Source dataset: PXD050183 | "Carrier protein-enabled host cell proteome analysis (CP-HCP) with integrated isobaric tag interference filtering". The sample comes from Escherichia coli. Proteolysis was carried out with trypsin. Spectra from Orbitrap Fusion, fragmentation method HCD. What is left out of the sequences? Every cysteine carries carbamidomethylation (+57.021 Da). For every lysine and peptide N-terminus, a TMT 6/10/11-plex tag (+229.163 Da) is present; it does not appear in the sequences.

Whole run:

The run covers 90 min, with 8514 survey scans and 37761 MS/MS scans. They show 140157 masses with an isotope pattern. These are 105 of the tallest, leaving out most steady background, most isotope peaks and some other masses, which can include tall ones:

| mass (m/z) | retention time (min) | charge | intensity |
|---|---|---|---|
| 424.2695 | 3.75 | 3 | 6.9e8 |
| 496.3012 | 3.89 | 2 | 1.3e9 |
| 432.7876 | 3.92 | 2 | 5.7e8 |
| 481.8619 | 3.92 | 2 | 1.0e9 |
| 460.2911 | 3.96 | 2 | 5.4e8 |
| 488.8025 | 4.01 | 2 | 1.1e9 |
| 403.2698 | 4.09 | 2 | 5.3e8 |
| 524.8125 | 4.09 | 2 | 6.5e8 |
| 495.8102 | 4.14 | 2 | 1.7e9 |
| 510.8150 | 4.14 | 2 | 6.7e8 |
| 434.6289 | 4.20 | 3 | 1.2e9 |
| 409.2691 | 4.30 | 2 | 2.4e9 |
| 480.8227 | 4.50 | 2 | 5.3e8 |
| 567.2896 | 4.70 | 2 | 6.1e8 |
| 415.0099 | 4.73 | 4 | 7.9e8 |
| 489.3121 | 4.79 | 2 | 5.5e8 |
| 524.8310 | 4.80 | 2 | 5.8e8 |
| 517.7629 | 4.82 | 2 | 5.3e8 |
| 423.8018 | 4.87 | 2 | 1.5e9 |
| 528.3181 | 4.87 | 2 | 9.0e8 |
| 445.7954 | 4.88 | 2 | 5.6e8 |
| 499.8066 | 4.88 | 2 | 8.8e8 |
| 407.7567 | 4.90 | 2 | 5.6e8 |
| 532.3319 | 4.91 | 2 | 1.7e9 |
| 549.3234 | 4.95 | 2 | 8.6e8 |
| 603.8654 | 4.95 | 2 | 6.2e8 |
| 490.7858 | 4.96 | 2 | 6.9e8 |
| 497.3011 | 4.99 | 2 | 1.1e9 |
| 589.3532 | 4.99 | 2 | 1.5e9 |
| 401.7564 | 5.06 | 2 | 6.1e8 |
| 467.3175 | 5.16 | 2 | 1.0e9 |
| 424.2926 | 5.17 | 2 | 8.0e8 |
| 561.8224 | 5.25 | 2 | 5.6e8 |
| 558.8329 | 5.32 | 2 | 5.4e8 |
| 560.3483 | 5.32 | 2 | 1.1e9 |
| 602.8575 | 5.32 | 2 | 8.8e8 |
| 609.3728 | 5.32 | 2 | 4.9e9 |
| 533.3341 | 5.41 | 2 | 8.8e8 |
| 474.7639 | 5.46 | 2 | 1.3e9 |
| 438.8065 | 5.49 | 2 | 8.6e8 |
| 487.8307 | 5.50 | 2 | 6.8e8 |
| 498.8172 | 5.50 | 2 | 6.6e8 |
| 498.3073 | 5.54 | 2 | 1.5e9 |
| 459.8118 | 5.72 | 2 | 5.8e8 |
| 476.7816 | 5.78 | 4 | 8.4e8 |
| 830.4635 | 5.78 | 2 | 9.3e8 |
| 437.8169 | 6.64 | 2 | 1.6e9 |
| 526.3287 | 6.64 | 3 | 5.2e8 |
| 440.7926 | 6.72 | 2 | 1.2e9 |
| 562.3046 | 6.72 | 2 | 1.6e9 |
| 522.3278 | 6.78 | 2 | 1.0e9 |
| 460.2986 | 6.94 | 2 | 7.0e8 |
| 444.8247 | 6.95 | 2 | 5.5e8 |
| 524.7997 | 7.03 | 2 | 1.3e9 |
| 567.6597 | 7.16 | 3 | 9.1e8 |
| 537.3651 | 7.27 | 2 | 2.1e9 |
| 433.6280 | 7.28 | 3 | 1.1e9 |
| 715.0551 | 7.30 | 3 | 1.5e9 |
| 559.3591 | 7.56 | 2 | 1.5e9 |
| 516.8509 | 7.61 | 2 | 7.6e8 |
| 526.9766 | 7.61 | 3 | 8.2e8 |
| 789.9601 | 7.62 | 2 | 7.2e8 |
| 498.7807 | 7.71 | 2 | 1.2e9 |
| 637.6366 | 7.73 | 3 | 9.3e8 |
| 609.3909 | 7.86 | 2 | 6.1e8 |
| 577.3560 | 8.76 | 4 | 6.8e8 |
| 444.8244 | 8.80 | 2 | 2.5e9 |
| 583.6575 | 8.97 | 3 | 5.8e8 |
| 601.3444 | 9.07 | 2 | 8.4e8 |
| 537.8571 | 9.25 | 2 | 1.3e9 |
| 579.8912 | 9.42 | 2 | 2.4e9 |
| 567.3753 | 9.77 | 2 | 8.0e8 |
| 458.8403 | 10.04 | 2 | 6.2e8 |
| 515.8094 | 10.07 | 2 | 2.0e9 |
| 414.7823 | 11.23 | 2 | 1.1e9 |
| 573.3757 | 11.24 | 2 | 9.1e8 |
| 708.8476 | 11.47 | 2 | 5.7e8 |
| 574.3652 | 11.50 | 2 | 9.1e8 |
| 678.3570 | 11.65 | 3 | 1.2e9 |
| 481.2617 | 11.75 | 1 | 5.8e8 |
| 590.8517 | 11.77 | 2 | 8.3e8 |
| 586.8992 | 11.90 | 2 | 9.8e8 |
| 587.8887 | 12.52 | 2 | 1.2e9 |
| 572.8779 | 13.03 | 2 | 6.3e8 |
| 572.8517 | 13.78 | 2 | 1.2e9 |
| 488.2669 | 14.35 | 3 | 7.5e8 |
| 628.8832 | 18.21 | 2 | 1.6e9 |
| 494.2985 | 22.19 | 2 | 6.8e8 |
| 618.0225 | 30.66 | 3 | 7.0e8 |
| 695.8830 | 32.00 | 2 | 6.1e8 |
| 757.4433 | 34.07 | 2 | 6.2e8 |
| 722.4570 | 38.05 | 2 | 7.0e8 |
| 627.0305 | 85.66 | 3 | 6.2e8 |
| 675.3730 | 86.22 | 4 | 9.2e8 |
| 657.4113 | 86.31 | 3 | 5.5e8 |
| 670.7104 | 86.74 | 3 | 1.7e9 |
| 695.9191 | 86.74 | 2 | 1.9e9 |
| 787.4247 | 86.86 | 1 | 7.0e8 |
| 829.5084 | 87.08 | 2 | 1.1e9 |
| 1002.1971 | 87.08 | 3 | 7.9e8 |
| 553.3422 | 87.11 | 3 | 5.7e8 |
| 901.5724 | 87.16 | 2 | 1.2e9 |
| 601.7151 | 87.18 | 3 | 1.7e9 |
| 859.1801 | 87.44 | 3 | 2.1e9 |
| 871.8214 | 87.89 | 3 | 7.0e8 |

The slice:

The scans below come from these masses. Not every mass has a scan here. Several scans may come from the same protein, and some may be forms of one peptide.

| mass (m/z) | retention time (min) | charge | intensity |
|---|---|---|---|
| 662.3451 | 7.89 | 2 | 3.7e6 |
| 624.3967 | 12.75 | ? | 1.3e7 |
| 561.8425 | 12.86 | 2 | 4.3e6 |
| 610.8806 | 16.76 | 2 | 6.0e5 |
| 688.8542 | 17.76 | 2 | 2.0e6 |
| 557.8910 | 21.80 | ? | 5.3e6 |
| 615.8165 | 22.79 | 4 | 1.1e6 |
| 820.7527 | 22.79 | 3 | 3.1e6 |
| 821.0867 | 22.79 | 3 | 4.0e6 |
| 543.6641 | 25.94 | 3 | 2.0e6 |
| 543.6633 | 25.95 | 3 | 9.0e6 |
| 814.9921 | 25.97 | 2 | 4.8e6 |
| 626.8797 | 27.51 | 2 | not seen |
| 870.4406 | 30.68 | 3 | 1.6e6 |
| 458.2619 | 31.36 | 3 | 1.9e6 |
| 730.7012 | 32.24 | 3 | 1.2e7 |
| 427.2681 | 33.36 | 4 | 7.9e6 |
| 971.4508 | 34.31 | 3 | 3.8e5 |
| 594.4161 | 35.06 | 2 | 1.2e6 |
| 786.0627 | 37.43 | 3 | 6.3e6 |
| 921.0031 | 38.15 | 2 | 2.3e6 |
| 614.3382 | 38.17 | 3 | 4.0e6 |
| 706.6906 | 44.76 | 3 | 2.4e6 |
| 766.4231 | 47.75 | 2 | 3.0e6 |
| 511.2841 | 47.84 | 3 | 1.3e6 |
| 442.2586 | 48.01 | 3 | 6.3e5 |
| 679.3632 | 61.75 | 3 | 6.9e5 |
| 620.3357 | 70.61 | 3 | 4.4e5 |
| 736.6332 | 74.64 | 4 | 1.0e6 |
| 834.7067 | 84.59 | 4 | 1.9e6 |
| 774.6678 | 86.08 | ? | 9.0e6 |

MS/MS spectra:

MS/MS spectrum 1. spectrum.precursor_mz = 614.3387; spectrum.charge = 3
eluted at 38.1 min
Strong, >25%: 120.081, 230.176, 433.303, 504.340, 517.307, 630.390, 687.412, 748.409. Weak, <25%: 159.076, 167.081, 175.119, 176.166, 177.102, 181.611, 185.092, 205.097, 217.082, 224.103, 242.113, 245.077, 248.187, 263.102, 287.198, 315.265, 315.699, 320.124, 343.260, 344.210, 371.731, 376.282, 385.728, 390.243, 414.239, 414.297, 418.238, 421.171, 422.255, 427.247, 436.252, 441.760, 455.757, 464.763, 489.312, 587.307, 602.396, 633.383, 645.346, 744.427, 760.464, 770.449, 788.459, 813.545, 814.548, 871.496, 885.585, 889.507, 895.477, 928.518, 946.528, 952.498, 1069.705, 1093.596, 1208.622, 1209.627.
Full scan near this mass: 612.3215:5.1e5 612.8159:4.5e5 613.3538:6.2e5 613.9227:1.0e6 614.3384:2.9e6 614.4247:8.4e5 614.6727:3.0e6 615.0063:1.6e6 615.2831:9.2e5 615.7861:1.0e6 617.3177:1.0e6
Hits:
1. GMVIGTTGFDEAGK 99%
Fragment ions: 433.303 (y2), 504.340 (y3), 517.307 (b3), 630.390 (b4), 120.081 (immonium F), 687.412 (b5), 748.409 (y5), 376.282 (y1), 633.383 (y4), 418.238 (b2), 946.528 (b8), 788.459 (b6), 245.077 (DE internal), 489.312 (a3), 177.102 (GF-CO internal), 889.507 (b7), 770.449 (b6-H2O), 217.082 (DE-CO internal), 263.102 (FD internal), 760.464 (a6), 320.124 (GFD internal), 928.518 (b8-H2O), 952.498 (y7), 602.396 (a4), 205.097 (GF internal), 390.243 (a2), 895.477 (y6), 287.198 (b1), 159.076 (GT internal), 871.496 (b7-H2O), 1209.627 (b10 isotope), 1093.596 (b9), 1208.622 (b10)

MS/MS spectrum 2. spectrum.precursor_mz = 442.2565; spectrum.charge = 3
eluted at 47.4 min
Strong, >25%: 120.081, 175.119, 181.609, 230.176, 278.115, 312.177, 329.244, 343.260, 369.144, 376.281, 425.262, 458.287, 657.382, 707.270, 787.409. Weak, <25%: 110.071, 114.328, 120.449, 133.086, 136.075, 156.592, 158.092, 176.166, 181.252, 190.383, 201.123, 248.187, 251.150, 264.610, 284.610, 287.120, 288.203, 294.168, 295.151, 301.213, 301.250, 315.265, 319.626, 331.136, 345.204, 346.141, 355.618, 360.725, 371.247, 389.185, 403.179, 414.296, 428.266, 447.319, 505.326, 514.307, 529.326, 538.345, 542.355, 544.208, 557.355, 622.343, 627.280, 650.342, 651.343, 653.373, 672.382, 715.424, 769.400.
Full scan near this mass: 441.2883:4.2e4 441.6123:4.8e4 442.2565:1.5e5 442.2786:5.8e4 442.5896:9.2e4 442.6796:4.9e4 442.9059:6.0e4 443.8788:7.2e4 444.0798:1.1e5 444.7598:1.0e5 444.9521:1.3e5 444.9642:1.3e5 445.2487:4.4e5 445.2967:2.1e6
Hits:
1. IDVDDLLHR 99%
Fragment ions: 458.287 (b2), 787.409 (b5), 343.260 (b1), 175.119 (y1), 425.262 (y3), 312.177 (y2), 672.382 (b4), 110.071 (immonium H), 557.355 (b3), 315.265 (a1), 538.345 (y4), 295.151 (y2-NH3), 653.373 (y5), 769.400 (b5-H2O), 156.592 (y2^2+), 158.092 (y1-NH3), 294.168 (y2-H2O)

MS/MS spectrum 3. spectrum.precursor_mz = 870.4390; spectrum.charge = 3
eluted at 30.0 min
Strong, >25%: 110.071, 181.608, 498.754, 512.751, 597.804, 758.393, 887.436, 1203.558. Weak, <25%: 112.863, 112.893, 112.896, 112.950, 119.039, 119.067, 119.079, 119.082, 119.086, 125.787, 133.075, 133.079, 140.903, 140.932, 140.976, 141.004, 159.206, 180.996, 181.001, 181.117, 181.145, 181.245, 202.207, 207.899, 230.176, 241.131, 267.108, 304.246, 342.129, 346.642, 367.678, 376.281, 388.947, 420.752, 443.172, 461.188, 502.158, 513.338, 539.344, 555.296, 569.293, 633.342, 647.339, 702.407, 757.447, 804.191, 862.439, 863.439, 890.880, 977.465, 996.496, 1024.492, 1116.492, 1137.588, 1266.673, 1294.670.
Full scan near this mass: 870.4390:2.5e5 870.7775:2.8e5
Hits:
1. EQVGDEHIGVIPEDCYYK 99%
Fragment ions: 512.751 (b7^2+), 887.436 (b6), 597.804 (b9^2+), 1203.558 (y7), 758.393 (b5), 110.071 (immonium H), 376.281 (y1), 647.339 (b10^2+), 539.344 (y2), 977.465 (y5), 569.293 (b8^2+), 862.439 (y4), 996.496 (a7), 1024.492 (b7), 267.108 (EH internal), 342.129 (PED internal), 702.407 (y3), 1137.588 (b8)

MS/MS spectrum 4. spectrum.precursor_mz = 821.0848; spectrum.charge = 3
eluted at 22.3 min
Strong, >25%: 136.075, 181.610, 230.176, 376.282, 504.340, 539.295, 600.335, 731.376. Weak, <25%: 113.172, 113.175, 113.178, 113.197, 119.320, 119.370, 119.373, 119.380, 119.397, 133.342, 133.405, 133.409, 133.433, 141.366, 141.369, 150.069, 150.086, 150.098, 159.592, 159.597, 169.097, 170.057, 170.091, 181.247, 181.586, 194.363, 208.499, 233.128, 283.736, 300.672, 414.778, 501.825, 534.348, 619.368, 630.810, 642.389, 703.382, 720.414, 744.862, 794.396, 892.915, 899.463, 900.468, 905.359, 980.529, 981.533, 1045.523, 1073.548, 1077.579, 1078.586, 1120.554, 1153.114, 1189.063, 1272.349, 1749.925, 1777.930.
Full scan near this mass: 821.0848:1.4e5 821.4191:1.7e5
Hits:
1. AQGNMPAYGYTPPYTDGAK isolated at M+1 90%
Fragment ions: 136.075 (immonium Y), 731.376 (b5), 539.295 (y8^2+), 600.335 (b4), 504.340 (y3), 376.282 (y1), 619.368 (y4), 1078.586 (y8 isotope), 1077.579 (y8), 900.468 (b7 isotope), 720.414 (y5), 899.463 (b7), 981.533 (y7 isotope), 703.382 (y5-NH3), 980.529 (y7), 1045.523 (b8-NH3)

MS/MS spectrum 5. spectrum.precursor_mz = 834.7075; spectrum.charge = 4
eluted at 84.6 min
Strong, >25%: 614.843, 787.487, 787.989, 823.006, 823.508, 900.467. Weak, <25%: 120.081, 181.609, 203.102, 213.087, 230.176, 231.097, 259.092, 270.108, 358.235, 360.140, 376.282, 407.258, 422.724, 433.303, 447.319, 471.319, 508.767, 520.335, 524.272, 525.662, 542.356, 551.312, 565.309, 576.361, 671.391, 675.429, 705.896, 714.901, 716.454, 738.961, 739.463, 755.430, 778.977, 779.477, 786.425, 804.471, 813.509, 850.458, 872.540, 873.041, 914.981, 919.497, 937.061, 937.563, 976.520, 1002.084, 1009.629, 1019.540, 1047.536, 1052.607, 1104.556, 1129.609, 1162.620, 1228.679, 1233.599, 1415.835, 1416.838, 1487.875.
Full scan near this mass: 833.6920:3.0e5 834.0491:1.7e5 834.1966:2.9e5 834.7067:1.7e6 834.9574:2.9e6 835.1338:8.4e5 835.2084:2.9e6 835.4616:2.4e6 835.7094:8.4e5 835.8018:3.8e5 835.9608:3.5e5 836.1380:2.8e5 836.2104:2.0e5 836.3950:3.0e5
Hits:
1. QLAEDNFGETEEVAPPTLRPVPPVSGK 99%
Fragment ions: 787.989 (y13^2+ isotope), 787.487 (y13^2+), 823.508 (y14^2+ isotope), 823.006 (y14^2+), 900.467 (b6), 873.041 (y15^2+ isotope), 1047.536 (b7), 671.391 (b4), 786.425 (b5), 813.509 (y6), 120.081 (immonium F), 739.463 (y12^2+ isotope), 542.356 (b3), 1233.599 (b9), 376.282 (y1), 738.961 (y12^2+), 471.319 (b2), 231.097 (ET internal), 872.540 (y15^2+), 520.335 (y3), 779.477 (y13-NH3^2+ isotope), 407.258 (y6^2+), 1104.556 (b8), 358.235 (b1), 778.977 (y13-NH3^2+), 1009.629 (y8), 937.061 (y16^2+), 360.140 (ETE internal), 716.454 (y5), 213.087 (ET-H2O internal), 259.092 (EE internal), 1019.540 (a7), 433.303 (y2), 203.102 (ET-CO internal)

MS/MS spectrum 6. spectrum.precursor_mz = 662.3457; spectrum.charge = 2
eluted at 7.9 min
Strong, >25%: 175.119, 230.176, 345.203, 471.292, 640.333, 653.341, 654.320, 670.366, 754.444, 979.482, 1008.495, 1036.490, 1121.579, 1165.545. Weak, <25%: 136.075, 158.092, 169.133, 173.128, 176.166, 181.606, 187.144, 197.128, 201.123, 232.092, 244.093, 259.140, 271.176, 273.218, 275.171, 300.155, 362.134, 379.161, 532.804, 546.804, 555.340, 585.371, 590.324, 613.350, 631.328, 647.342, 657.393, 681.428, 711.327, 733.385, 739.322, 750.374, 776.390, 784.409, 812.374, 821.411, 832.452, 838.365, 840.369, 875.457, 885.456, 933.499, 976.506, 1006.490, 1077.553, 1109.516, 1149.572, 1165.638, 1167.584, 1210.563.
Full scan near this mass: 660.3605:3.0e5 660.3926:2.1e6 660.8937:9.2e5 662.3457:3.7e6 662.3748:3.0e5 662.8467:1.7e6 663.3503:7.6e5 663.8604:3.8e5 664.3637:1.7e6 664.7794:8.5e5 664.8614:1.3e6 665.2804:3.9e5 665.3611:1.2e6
Hits:
1. DPLDNTYTR 99%
Fragment ions: 979.482 (y8), 175.119 (y1), 1121.579 (a8), 345.203 (b1), 653.341 (precursor-H2O^2+), 654.320 (y5), 670.366 (b4), 1149.572 (b8), 136.075 (immonium Y), 784.409 (b5), 158.092 (y1-NH3), 885.456 (b6), 555.340 (b3), 259.140 (y2-NH3), 379.161 (NTY internal)

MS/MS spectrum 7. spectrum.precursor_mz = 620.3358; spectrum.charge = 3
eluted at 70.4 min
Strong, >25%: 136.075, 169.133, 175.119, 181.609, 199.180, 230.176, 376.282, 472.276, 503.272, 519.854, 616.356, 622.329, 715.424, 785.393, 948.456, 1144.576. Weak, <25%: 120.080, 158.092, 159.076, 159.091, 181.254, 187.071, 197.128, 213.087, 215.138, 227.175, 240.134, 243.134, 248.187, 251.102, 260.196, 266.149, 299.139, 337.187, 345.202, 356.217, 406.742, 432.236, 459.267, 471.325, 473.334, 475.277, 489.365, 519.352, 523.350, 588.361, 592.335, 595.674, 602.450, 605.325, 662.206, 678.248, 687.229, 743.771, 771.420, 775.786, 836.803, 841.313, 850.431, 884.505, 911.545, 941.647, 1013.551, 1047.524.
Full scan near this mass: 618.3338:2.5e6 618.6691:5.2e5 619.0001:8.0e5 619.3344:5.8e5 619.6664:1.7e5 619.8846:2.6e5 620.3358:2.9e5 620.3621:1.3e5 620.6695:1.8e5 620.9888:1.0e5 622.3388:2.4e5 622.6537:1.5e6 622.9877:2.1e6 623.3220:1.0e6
Hits:
1. DSAIVPVYYYVNAR 99%
Fragment ions: 616.356 (b4), 503.272 (b3), 715.424 (b5), 948.456 (y7), 136.075 (immonium Y), 1144.576 (y9), 785.393 (y6), 175.119 (y1), 622.329 (y5), 1047.524 (y8), 158.092 (y1-NH3), 475.277 (a3), 911.545 (b7), 459.267 (y4)

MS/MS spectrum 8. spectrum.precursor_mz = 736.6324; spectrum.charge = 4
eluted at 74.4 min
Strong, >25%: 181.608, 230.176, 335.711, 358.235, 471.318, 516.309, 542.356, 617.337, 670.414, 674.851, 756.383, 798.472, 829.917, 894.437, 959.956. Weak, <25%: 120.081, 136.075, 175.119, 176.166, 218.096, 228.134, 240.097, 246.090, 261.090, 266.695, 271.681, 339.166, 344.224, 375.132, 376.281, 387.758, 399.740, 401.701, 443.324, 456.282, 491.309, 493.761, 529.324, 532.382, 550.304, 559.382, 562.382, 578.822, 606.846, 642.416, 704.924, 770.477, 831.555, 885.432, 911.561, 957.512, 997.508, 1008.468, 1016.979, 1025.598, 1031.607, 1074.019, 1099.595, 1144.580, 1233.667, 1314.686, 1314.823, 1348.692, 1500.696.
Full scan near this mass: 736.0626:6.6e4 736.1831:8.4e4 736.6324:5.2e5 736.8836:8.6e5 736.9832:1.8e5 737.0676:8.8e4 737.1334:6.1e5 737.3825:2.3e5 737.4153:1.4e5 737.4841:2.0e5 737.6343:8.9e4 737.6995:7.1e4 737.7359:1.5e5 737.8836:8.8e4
Hits:
1. QLAQQLNMEFYDSDQEIEKR 99%
Fragment ions: 542.356 (b3), 829.917 (y11^2+), 798.472 (b5), 471.318 (b2), 516.309 (y6^2+), 617.337 (y8^2+), 756.383 (y10^2+), 670.414 (b4), 894.437 (y12^2+), 674.851 (y9^2+), 358.235 (b1), 959.956 (y13^2+), 175.119 (y1), 1016.979 (y14^2+), 885.432 (y12-H2O^2+), 1025.598 (b7), 136.075 (immonium Y), 911.561 (b6), 532.382 (y2), 120.081 (immonium F), 266.695 (y2^2+), 642.416 (a4), 246.090 (NM internal), 375.132 (NME internal), 1008.468 (y14-NH3^2+), 228.134 (LN internal), 770.477 (a5), 261.090 (ME internal), 1233.667 (y8), 387.758 (y4^2+), 443.324 (a2), 1348.692 (y9), 218.096 (NM-CO internal), 1031.607 (y6)

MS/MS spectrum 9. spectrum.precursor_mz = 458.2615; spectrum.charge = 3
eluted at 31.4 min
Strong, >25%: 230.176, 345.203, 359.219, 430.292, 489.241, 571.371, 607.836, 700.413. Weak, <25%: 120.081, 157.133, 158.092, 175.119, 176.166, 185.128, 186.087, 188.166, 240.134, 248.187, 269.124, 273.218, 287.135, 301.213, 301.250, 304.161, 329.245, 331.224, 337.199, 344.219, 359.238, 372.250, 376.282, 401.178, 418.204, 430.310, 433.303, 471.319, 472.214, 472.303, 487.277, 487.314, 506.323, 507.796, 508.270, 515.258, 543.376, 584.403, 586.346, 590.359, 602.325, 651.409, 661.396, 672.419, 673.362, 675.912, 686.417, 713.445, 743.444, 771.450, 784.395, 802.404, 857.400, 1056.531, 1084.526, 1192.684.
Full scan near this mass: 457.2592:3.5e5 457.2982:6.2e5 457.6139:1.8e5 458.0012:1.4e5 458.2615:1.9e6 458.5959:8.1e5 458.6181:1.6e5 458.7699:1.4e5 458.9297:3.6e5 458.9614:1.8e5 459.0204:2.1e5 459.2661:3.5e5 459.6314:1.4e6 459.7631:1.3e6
Hits:
1. EVLEALANER 99%
Fragment ions: 700.413 (b4), 489.241 (y4), 771.450 (b5), 602.325 (y5), 673.362 (y6), 175.119 (y1), 418.204 (y3), 157.133 (AL-CO internal), 401.178 (y3-NH3), 802.404 (y7), 472.214 (y4-NH3), 185.128 (AL internal), 304.161 (y2), 287.135 (y2-NH3), 784.395 (y7-H2O), 158.092 (y1-NH3), 743.444 (a5), 186.087 (AN internal)

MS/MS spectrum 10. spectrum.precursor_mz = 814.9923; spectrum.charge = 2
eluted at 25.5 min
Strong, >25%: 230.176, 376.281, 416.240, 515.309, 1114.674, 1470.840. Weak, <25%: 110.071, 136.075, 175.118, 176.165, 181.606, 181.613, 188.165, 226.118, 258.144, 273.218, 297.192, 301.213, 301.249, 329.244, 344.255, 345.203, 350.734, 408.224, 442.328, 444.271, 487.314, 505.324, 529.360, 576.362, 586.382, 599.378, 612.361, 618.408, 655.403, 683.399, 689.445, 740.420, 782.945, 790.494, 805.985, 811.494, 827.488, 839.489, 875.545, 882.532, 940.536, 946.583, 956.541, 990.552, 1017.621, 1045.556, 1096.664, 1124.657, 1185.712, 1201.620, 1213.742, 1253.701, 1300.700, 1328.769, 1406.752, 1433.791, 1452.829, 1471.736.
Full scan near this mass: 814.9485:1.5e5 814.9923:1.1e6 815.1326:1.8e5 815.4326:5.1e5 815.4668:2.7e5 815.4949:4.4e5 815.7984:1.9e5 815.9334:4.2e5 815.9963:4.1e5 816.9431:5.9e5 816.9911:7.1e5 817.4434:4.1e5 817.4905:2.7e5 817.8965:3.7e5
Hits:
1. ADVPAGVTLAEK 99%
Fragment ions: 416.240 (b2), 1114.674 (y9), 515.309 (b3), 376.281 (y1), 505.324 (y2), 576.362 (y3), 790.494 (y5), 946.583 (y7), 1213.742 (y10), 487.314 (a3), 301.213 (b1), 811.494 (a7), 740.420 (b6), 940.536 (b8), 689.445 (y4), 839.489 (b7), 1253.701 (b11), 683.399 (b5), 1017.621 (y8), 1124.657 (b10), 612.361 (b4), 273.218 (a1), 1328.769 (y11), 805.985 (precursor-H2O^2+), 1096.664 (y9-H2O), 655.403 (a5)

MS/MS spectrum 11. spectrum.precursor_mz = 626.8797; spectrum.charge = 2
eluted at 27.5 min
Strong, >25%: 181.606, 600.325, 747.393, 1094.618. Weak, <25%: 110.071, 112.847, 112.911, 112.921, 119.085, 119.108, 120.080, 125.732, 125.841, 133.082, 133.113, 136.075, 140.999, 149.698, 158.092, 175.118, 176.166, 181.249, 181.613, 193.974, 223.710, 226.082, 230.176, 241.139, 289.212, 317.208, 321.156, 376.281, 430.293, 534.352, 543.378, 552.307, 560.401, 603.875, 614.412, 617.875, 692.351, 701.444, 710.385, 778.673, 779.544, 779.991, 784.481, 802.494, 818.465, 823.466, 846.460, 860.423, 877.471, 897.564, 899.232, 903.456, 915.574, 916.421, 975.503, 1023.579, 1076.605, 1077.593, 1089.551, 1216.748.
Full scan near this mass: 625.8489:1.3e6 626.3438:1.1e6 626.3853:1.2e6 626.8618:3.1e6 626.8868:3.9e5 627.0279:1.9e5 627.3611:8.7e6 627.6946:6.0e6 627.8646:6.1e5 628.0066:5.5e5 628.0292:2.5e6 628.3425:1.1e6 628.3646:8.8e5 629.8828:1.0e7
Hits:
1. SLIASTLYR 99%
Fragment ions: 136.075 (immonium Y), 175.118 (y1), 321.156 (y2-NH3), 430.293 (b2), 617.875 (precursor-H2O^2+), 823.466 (y7), 784.481 (b6-H2O), 897.564 (b7-H2O), 802.494 (b6), 543.378 (b3), 317.208 (b1), 710.385 (y6), 614.412 (b4), 915.574 (b7), 552.307 (y4), 701.444 (b5), 289.212 (a1), 158.092 (y1-NH3)

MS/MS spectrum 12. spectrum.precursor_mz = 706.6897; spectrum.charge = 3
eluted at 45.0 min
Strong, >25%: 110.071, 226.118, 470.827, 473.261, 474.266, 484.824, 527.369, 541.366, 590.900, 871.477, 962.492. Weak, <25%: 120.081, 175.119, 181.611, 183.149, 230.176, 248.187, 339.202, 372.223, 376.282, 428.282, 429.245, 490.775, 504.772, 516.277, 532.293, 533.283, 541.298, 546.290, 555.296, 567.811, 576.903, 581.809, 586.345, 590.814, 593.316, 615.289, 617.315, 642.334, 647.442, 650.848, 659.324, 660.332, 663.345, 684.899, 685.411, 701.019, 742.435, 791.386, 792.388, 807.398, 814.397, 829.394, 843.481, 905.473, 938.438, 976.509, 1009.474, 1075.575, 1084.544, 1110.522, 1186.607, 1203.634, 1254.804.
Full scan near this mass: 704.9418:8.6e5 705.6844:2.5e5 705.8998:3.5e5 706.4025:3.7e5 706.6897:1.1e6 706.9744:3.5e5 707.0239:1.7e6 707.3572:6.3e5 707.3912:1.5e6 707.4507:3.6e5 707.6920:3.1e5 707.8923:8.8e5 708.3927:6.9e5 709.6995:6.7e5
Hits:
1. AGDIVGEHTAMFADIGER 99%
Fragment ions: 474.266 (y4), 871.477 (b7), 473.261 (b3), 110.071 (immonium H), 1009.474 (y9), 586.345 (b4), 504.772 (b8^2+), 1110.522 (y10), 807.398 (y7), 175.119 (y1), 546.290 (b9-H2O^2+), 742.435 (b6), 938.438 (y8), 555.296 (b9^2+), 843.481 (a7), 685.411 (b5), 701.019 (precursor-NH3^3+), 581.809 (b10-H2O^2+), 660.332 (y6), 120.081 (immonium F), 590.814 (b10^2+), 814.397 (y15-H2O^2+), 615.289 (y11-H2O^2+)

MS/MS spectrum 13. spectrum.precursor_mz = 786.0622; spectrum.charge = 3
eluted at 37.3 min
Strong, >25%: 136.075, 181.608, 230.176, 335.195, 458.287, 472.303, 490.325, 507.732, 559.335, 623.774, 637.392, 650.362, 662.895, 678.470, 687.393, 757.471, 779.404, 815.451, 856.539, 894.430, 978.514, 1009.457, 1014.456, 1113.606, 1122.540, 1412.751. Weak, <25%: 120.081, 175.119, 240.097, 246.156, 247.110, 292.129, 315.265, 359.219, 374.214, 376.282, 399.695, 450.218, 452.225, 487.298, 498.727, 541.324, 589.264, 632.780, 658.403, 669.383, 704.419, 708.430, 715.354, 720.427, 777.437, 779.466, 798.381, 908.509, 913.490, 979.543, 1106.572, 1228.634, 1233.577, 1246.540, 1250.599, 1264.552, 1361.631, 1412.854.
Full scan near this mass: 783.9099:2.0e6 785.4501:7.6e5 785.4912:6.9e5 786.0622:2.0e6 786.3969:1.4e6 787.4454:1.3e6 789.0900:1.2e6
Hits:
1. ELSQQYQQLDDEYLQAR 99%
Fragment ions: 815.451 (b5), 136.075 (immonium Y), 1009.457 (y8), 687.393 (b4), 1122.540 (y9), 894.430 (y7), 779.404 (y6), 650.362 (y5), 978.514 (b6), 175.119 (y1), 1250.599 (y10), 1233.577 (y10-NH3), 487.298 (y4), 1106.572 (b7), 292.129 (QY internal), 374.214 (y3), 1361.631 (y11-NH3), 246.156 (y2), 669.383 (b4-H2O)

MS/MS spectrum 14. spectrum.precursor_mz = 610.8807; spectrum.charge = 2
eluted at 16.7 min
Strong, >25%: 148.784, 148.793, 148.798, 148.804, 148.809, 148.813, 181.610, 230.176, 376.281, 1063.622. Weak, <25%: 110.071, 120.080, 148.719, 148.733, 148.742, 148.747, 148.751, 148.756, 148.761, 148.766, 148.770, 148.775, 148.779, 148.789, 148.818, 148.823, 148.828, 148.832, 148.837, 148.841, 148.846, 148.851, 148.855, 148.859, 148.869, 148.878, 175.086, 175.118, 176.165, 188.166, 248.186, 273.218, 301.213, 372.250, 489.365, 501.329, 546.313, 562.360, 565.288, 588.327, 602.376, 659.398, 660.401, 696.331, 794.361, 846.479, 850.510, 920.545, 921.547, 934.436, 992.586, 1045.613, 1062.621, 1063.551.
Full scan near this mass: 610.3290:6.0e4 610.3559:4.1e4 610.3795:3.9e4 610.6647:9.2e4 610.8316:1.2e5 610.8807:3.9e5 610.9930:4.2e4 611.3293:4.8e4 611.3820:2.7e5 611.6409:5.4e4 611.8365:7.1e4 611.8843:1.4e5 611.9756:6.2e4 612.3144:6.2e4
Hits:
1. AASSLWK 70%
2. anything else 30%
Fragment ions: 376.281 (y1), 562.360 (y2), 301.213 (b1), 372.250 (b2), 546.313 (b4), 659.398 (b5), 273.218 (a1), 602.376 (precursor-NH3^2+), 920.545 (y6)

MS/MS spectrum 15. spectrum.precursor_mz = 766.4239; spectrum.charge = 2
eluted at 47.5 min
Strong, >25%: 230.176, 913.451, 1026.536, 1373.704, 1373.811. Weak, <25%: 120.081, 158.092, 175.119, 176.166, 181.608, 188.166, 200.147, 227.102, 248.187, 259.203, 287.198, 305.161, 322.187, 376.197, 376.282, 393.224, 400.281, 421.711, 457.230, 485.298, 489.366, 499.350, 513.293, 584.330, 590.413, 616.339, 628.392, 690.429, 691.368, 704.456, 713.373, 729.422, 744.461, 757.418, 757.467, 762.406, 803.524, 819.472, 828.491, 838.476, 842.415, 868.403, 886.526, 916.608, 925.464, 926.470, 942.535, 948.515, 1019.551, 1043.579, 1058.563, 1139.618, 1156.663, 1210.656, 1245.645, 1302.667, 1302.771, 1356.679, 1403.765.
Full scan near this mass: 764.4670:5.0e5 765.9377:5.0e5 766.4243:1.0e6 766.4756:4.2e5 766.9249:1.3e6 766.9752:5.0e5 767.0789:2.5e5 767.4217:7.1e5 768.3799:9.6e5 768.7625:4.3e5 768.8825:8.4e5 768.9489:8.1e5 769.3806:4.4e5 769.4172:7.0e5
Hits:
1. GPEAEEALIAFR 99%
Fragment ions: 913.451 (b7), 1026.536 (b8), 175.119 (y1), 1245.645 (y11), 842.415 (b6), 1019.551 (y9), 690.429 (y6), 1139.618 (b9), 713.373 (b5), 513.293 (b3), 485.298 (a3), 305.161 (y2-NH3), 819.472 (y7), 1210.656 (b10), 584.330 (b4), 376.197 (y3-NH3), 393.224 (y3), 757.418 (precursor-H2O^2+), 158.092 (y1-NH3), 120.081 (immonium F), 322.187 (y2), 948.515 (y8)

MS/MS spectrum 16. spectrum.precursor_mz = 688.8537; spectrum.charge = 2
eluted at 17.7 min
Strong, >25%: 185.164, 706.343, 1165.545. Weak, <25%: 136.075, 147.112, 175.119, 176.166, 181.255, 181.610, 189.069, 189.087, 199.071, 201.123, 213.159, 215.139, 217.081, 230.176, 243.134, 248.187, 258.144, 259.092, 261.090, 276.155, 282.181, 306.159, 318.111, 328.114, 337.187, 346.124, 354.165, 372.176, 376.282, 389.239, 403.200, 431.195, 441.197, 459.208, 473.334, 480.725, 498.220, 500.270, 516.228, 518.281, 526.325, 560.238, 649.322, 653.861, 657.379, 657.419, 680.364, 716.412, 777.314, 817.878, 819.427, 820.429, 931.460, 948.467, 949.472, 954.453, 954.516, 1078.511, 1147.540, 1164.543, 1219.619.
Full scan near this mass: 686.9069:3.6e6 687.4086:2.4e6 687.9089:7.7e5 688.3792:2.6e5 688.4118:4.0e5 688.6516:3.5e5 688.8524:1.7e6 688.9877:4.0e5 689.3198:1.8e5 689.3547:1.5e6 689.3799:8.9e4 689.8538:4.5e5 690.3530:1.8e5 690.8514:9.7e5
Hits: none found

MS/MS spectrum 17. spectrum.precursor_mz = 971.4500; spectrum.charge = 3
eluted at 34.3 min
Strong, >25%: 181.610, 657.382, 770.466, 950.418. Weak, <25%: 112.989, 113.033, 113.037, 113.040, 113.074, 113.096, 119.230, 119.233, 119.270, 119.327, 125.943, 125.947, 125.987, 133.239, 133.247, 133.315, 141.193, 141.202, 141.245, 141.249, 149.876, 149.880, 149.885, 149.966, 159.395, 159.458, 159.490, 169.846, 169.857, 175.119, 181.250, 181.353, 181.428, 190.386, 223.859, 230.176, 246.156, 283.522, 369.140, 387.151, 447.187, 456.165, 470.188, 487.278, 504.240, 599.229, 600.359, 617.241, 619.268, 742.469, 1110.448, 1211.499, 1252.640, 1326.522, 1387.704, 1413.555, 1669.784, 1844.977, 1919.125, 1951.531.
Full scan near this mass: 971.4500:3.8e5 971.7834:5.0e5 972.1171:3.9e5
Hits:
1. EQLGLPSSDTEISDTCPAYDEEAR 99%
Fragment ions: 770.466 (b5), 657.382 (b4), 950.418 (y8), 1413.555 (y12), 246.156 (y2), 387.151 (PSSD internal), 504.240 (y4), 742.469 (a5), 487.278 (b2), 600.359 (b3), 1110.448 (y9), 1211.499 (y10), 1326.522 (y11), 619.268 (y5), 617.241 (PSSDTE internal), 447.187 (PAYD internal), 175.119 (y1)

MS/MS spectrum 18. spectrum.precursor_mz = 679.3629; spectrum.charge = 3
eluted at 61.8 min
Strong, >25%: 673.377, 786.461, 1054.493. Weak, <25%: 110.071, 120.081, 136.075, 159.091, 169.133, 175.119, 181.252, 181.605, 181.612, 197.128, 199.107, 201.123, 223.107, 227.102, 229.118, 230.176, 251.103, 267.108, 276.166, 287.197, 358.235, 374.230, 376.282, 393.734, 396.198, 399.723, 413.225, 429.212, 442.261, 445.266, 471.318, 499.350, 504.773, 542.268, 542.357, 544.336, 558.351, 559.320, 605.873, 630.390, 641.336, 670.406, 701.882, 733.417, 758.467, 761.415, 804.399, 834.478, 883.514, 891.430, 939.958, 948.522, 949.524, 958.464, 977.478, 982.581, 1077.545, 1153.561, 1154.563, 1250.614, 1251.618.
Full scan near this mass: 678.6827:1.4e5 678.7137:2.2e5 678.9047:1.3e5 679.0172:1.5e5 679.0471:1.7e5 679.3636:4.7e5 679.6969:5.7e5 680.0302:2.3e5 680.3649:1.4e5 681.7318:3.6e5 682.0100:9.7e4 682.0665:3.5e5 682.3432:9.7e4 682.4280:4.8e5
Hits:
1. GSAIDLPVYSYVEHTR 99%
Fragment ions: 673.377 (b5), 786.461 (b6), 1054.493 (y8), 891.430 (y7), 136.075 (immonium Y), 169.133 (PV-CO internal), 413.225 (y3), 1251.618 (y10 isotope), 197.128 (PV internal), 641.336 (y5), 804.399 (y6), 1154.563 (y9 isotope), 1153.561 (y9), 542.268 (y4), 1250.614 (y10), 175.119 (y1), 982.581 (b8), 276.166 (y2), 110.071 (immonium H), 883.514 (b7), 223.107 (YS-CO internal), 229.118 (ID internal), 396.198 (y3-NH3), 251.103 (YS internal), 201.123 (ID-CO internal), 267.108 (EH internal)

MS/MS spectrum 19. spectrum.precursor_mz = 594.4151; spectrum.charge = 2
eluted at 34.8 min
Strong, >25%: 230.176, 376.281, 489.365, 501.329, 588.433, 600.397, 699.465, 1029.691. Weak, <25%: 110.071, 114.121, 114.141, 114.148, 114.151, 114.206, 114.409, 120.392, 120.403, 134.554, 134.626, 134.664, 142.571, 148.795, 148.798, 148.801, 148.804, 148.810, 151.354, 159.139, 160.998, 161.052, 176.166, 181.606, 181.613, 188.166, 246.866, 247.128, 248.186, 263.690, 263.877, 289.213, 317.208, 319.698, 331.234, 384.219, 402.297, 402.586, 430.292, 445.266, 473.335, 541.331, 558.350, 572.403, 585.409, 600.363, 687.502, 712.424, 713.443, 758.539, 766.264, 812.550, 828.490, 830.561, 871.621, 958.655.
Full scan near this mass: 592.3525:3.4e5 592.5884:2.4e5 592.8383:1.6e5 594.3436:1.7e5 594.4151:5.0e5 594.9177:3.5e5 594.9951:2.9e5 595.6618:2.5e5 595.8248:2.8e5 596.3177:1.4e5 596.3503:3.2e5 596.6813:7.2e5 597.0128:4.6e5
Hits:
1. SLAVVIK 99%
Fragment ions: 501.329 (b3), 376.281 (y1), 600.397 (b4), 588.433 (y3), 489.365 (y2), 699.465 (b5), 317.208 (b1), 812.550 (b6), 687.502 (y4), 430.292 (b2), 585.409 (precursor-H2O^2+), 871.621 (y6), 758.539 (y5), 402.297 (a2), 289.213 (a1), 572.403 (a4), 473.335 (a3)

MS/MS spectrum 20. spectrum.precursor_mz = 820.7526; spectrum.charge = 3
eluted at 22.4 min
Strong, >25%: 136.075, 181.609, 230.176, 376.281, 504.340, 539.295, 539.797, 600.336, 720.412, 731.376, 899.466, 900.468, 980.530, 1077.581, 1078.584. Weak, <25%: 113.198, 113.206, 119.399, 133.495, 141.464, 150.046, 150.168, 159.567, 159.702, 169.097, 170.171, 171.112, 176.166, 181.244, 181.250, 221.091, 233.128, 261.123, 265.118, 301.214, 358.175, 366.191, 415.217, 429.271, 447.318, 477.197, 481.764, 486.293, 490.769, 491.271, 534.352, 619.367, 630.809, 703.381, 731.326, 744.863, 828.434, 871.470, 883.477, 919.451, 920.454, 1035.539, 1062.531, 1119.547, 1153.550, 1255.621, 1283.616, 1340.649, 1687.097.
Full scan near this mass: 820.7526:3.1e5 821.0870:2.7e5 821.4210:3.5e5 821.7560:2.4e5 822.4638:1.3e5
Hits:
1. AQGNMPAYGYTPPYTDGAK 99%
Fragment ions: 731.376 (b5), 600.336 (b4), 136.075 (immonium Y), 504.340 (y3), 539.295 (y8^2+), 376.281 (y1), 980.530 (y7), 1077.581 (y8), 899.466 (b7), 720.412 (y5), 1119.547 (b9), 619.367 (y4), 703.381 (y5-NH3), 233.128 (PY-CO internal), 447.318 (y2), 871.470 (a7), 883.477 (y6), 261.123 (PY internal), 490.769 (y7^2+), 481.764 (y7-H2O^2+), 1062.531 (b8), 169.097 (PA internal), 265.118 (YT internal), 486.293 (b3), 301.214 (b1), 358.175 (PPY internal), 828.434 (b6), 429.271 (b2)

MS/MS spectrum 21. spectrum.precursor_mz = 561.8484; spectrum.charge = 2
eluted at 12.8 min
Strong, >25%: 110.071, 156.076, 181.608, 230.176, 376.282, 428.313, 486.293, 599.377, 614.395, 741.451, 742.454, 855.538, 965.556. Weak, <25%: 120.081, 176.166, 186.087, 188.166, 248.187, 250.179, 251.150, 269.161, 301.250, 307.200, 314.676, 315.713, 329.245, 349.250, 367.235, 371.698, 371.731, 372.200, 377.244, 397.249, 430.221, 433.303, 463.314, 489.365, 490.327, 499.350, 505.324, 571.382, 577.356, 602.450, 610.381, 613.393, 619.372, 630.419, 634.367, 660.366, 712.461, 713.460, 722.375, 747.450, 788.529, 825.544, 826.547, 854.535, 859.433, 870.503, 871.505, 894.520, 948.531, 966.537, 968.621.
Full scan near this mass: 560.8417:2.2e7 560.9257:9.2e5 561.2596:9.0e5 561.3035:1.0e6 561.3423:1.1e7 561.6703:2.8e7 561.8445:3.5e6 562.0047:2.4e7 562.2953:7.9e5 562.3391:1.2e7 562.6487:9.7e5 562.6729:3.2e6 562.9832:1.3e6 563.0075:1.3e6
Hits:
1. VVANQIIH 99%
Fragment ions: 156.076 (y1), 110.071 (immonium H), 741.451 (b5), 428.313 (b2), 613.393 (b4), 269.161 (y2), 713.460 (a5), 499.350 (b3), 854.535 (b6), 329.245 (b1), 826.547 (a6), 251.150 (y2-H2O), 301.250 (a1)

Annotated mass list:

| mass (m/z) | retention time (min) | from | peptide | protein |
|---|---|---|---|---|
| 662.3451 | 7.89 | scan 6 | DPLDNTYTR | oppA |
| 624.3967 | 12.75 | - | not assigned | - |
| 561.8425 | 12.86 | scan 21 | VVANQIIH | aroK |
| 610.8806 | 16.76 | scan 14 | AASSLWK (uncertain) | oppA, if the peptide is right |
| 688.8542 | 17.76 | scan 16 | not assigned | - |
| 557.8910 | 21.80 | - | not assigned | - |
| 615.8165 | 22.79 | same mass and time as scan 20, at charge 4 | AQGNMPAYGYTPPYTDGAK | oppA |
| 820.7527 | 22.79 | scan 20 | AQGNMPAYGYTPPYTDGAK | oppA |
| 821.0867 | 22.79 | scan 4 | AQGNMPAYGYTPPYTDGAK isolated at M+1 | oppA |
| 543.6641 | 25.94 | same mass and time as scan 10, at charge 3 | ADVPAGVTLAEK | oppA |
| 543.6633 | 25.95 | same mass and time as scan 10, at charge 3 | ADVPAGVTLAEK | oppA |
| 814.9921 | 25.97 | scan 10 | ADVPAGVTLAEK | oppA |
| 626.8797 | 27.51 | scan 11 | SLIASTLYR | udk |
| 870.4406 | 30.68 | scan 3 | EQVGDEHIGVIPEDCYYK | udk |
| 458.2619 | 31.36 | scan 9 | EVLEALANER | aroK |
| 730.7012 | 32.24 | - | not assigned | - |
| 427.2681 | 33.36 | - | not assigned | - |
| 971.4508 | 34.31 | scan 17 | EQLGLPSSDTEISDTCPAYDEEAR | dhaM |
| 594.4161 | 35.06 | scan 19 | SLAVVIK | dhaM |
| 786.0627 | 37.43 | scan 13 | ELSQQYQQLDDEYLQAR | dhaM |
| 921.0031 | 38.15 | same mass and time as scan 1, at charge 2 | GMVIGTTGFDEAGK | dapB |
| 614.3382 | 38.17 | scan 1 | GMVIGTTGFDEAGK | dapB |
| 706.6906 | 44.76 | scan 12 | AGDIVGEHTAMFADIGER | dapB |
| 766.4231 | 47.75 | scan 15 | GPEAEEALIAFR | dhaM |
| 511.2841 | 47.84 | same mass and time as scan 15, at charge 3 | GPEAEEALIAFR | dhaM |
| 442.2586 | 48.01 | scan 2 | IDVDDLLHR | dhaM |
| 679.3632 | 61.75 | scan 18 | GSAIDLPVYSYVEHTR | udk |
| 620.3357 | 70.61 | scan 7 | DSAIVPVYYYVNAR | oppA |
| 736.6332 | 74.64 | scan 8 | QLAQQLNMEFYDSDQEIEKR | aroK |
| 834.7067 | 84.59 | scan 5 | QLAEDNFGETEEVAPPTLRPVPPVSGK | dhaM |
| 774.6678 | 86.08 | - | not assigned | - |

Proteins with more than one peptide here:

- Scans 1 and 12: 2 peptides of 4-hydroxy-tetrahydrodipicolinate reductase (dapB, P58209). These scans cover residues 98-111 and 213-230 of its 273 residues.
- Scans 2, 5, 13, 15, 17 and 19: 6 peptides of PEP-dependent dihydroxyacetone kinase, phosphoryl donor subunit DhaM (dhaM, P37349). These scans cover residues 133-163, 221-259, 352-368 and 370-378 of its 472 residues.
- Scans 3, 11 and 18: 3 peptides of Uridine kinase (udk, P0A8F6). These scans cover residues 22-30, 34-51 and 87-102 of its 213 residues.
- Scans 4, 6, 7, 10 and 20: 4 peptides of Periplasmic oligopeptide-binding protein OppA (oppA, P23843). These scans cover residues 27-38, 334-352, 502-515 and 528-536 of its 543 residues. Scan 14 may belong here too.
- Scans 8, 9 and 21: 3 peptides of Shikimate kinase 1 (aroK, P0A6D9). These scans cover residues 23-42, 131-140 and 161-168 of its 173 residues.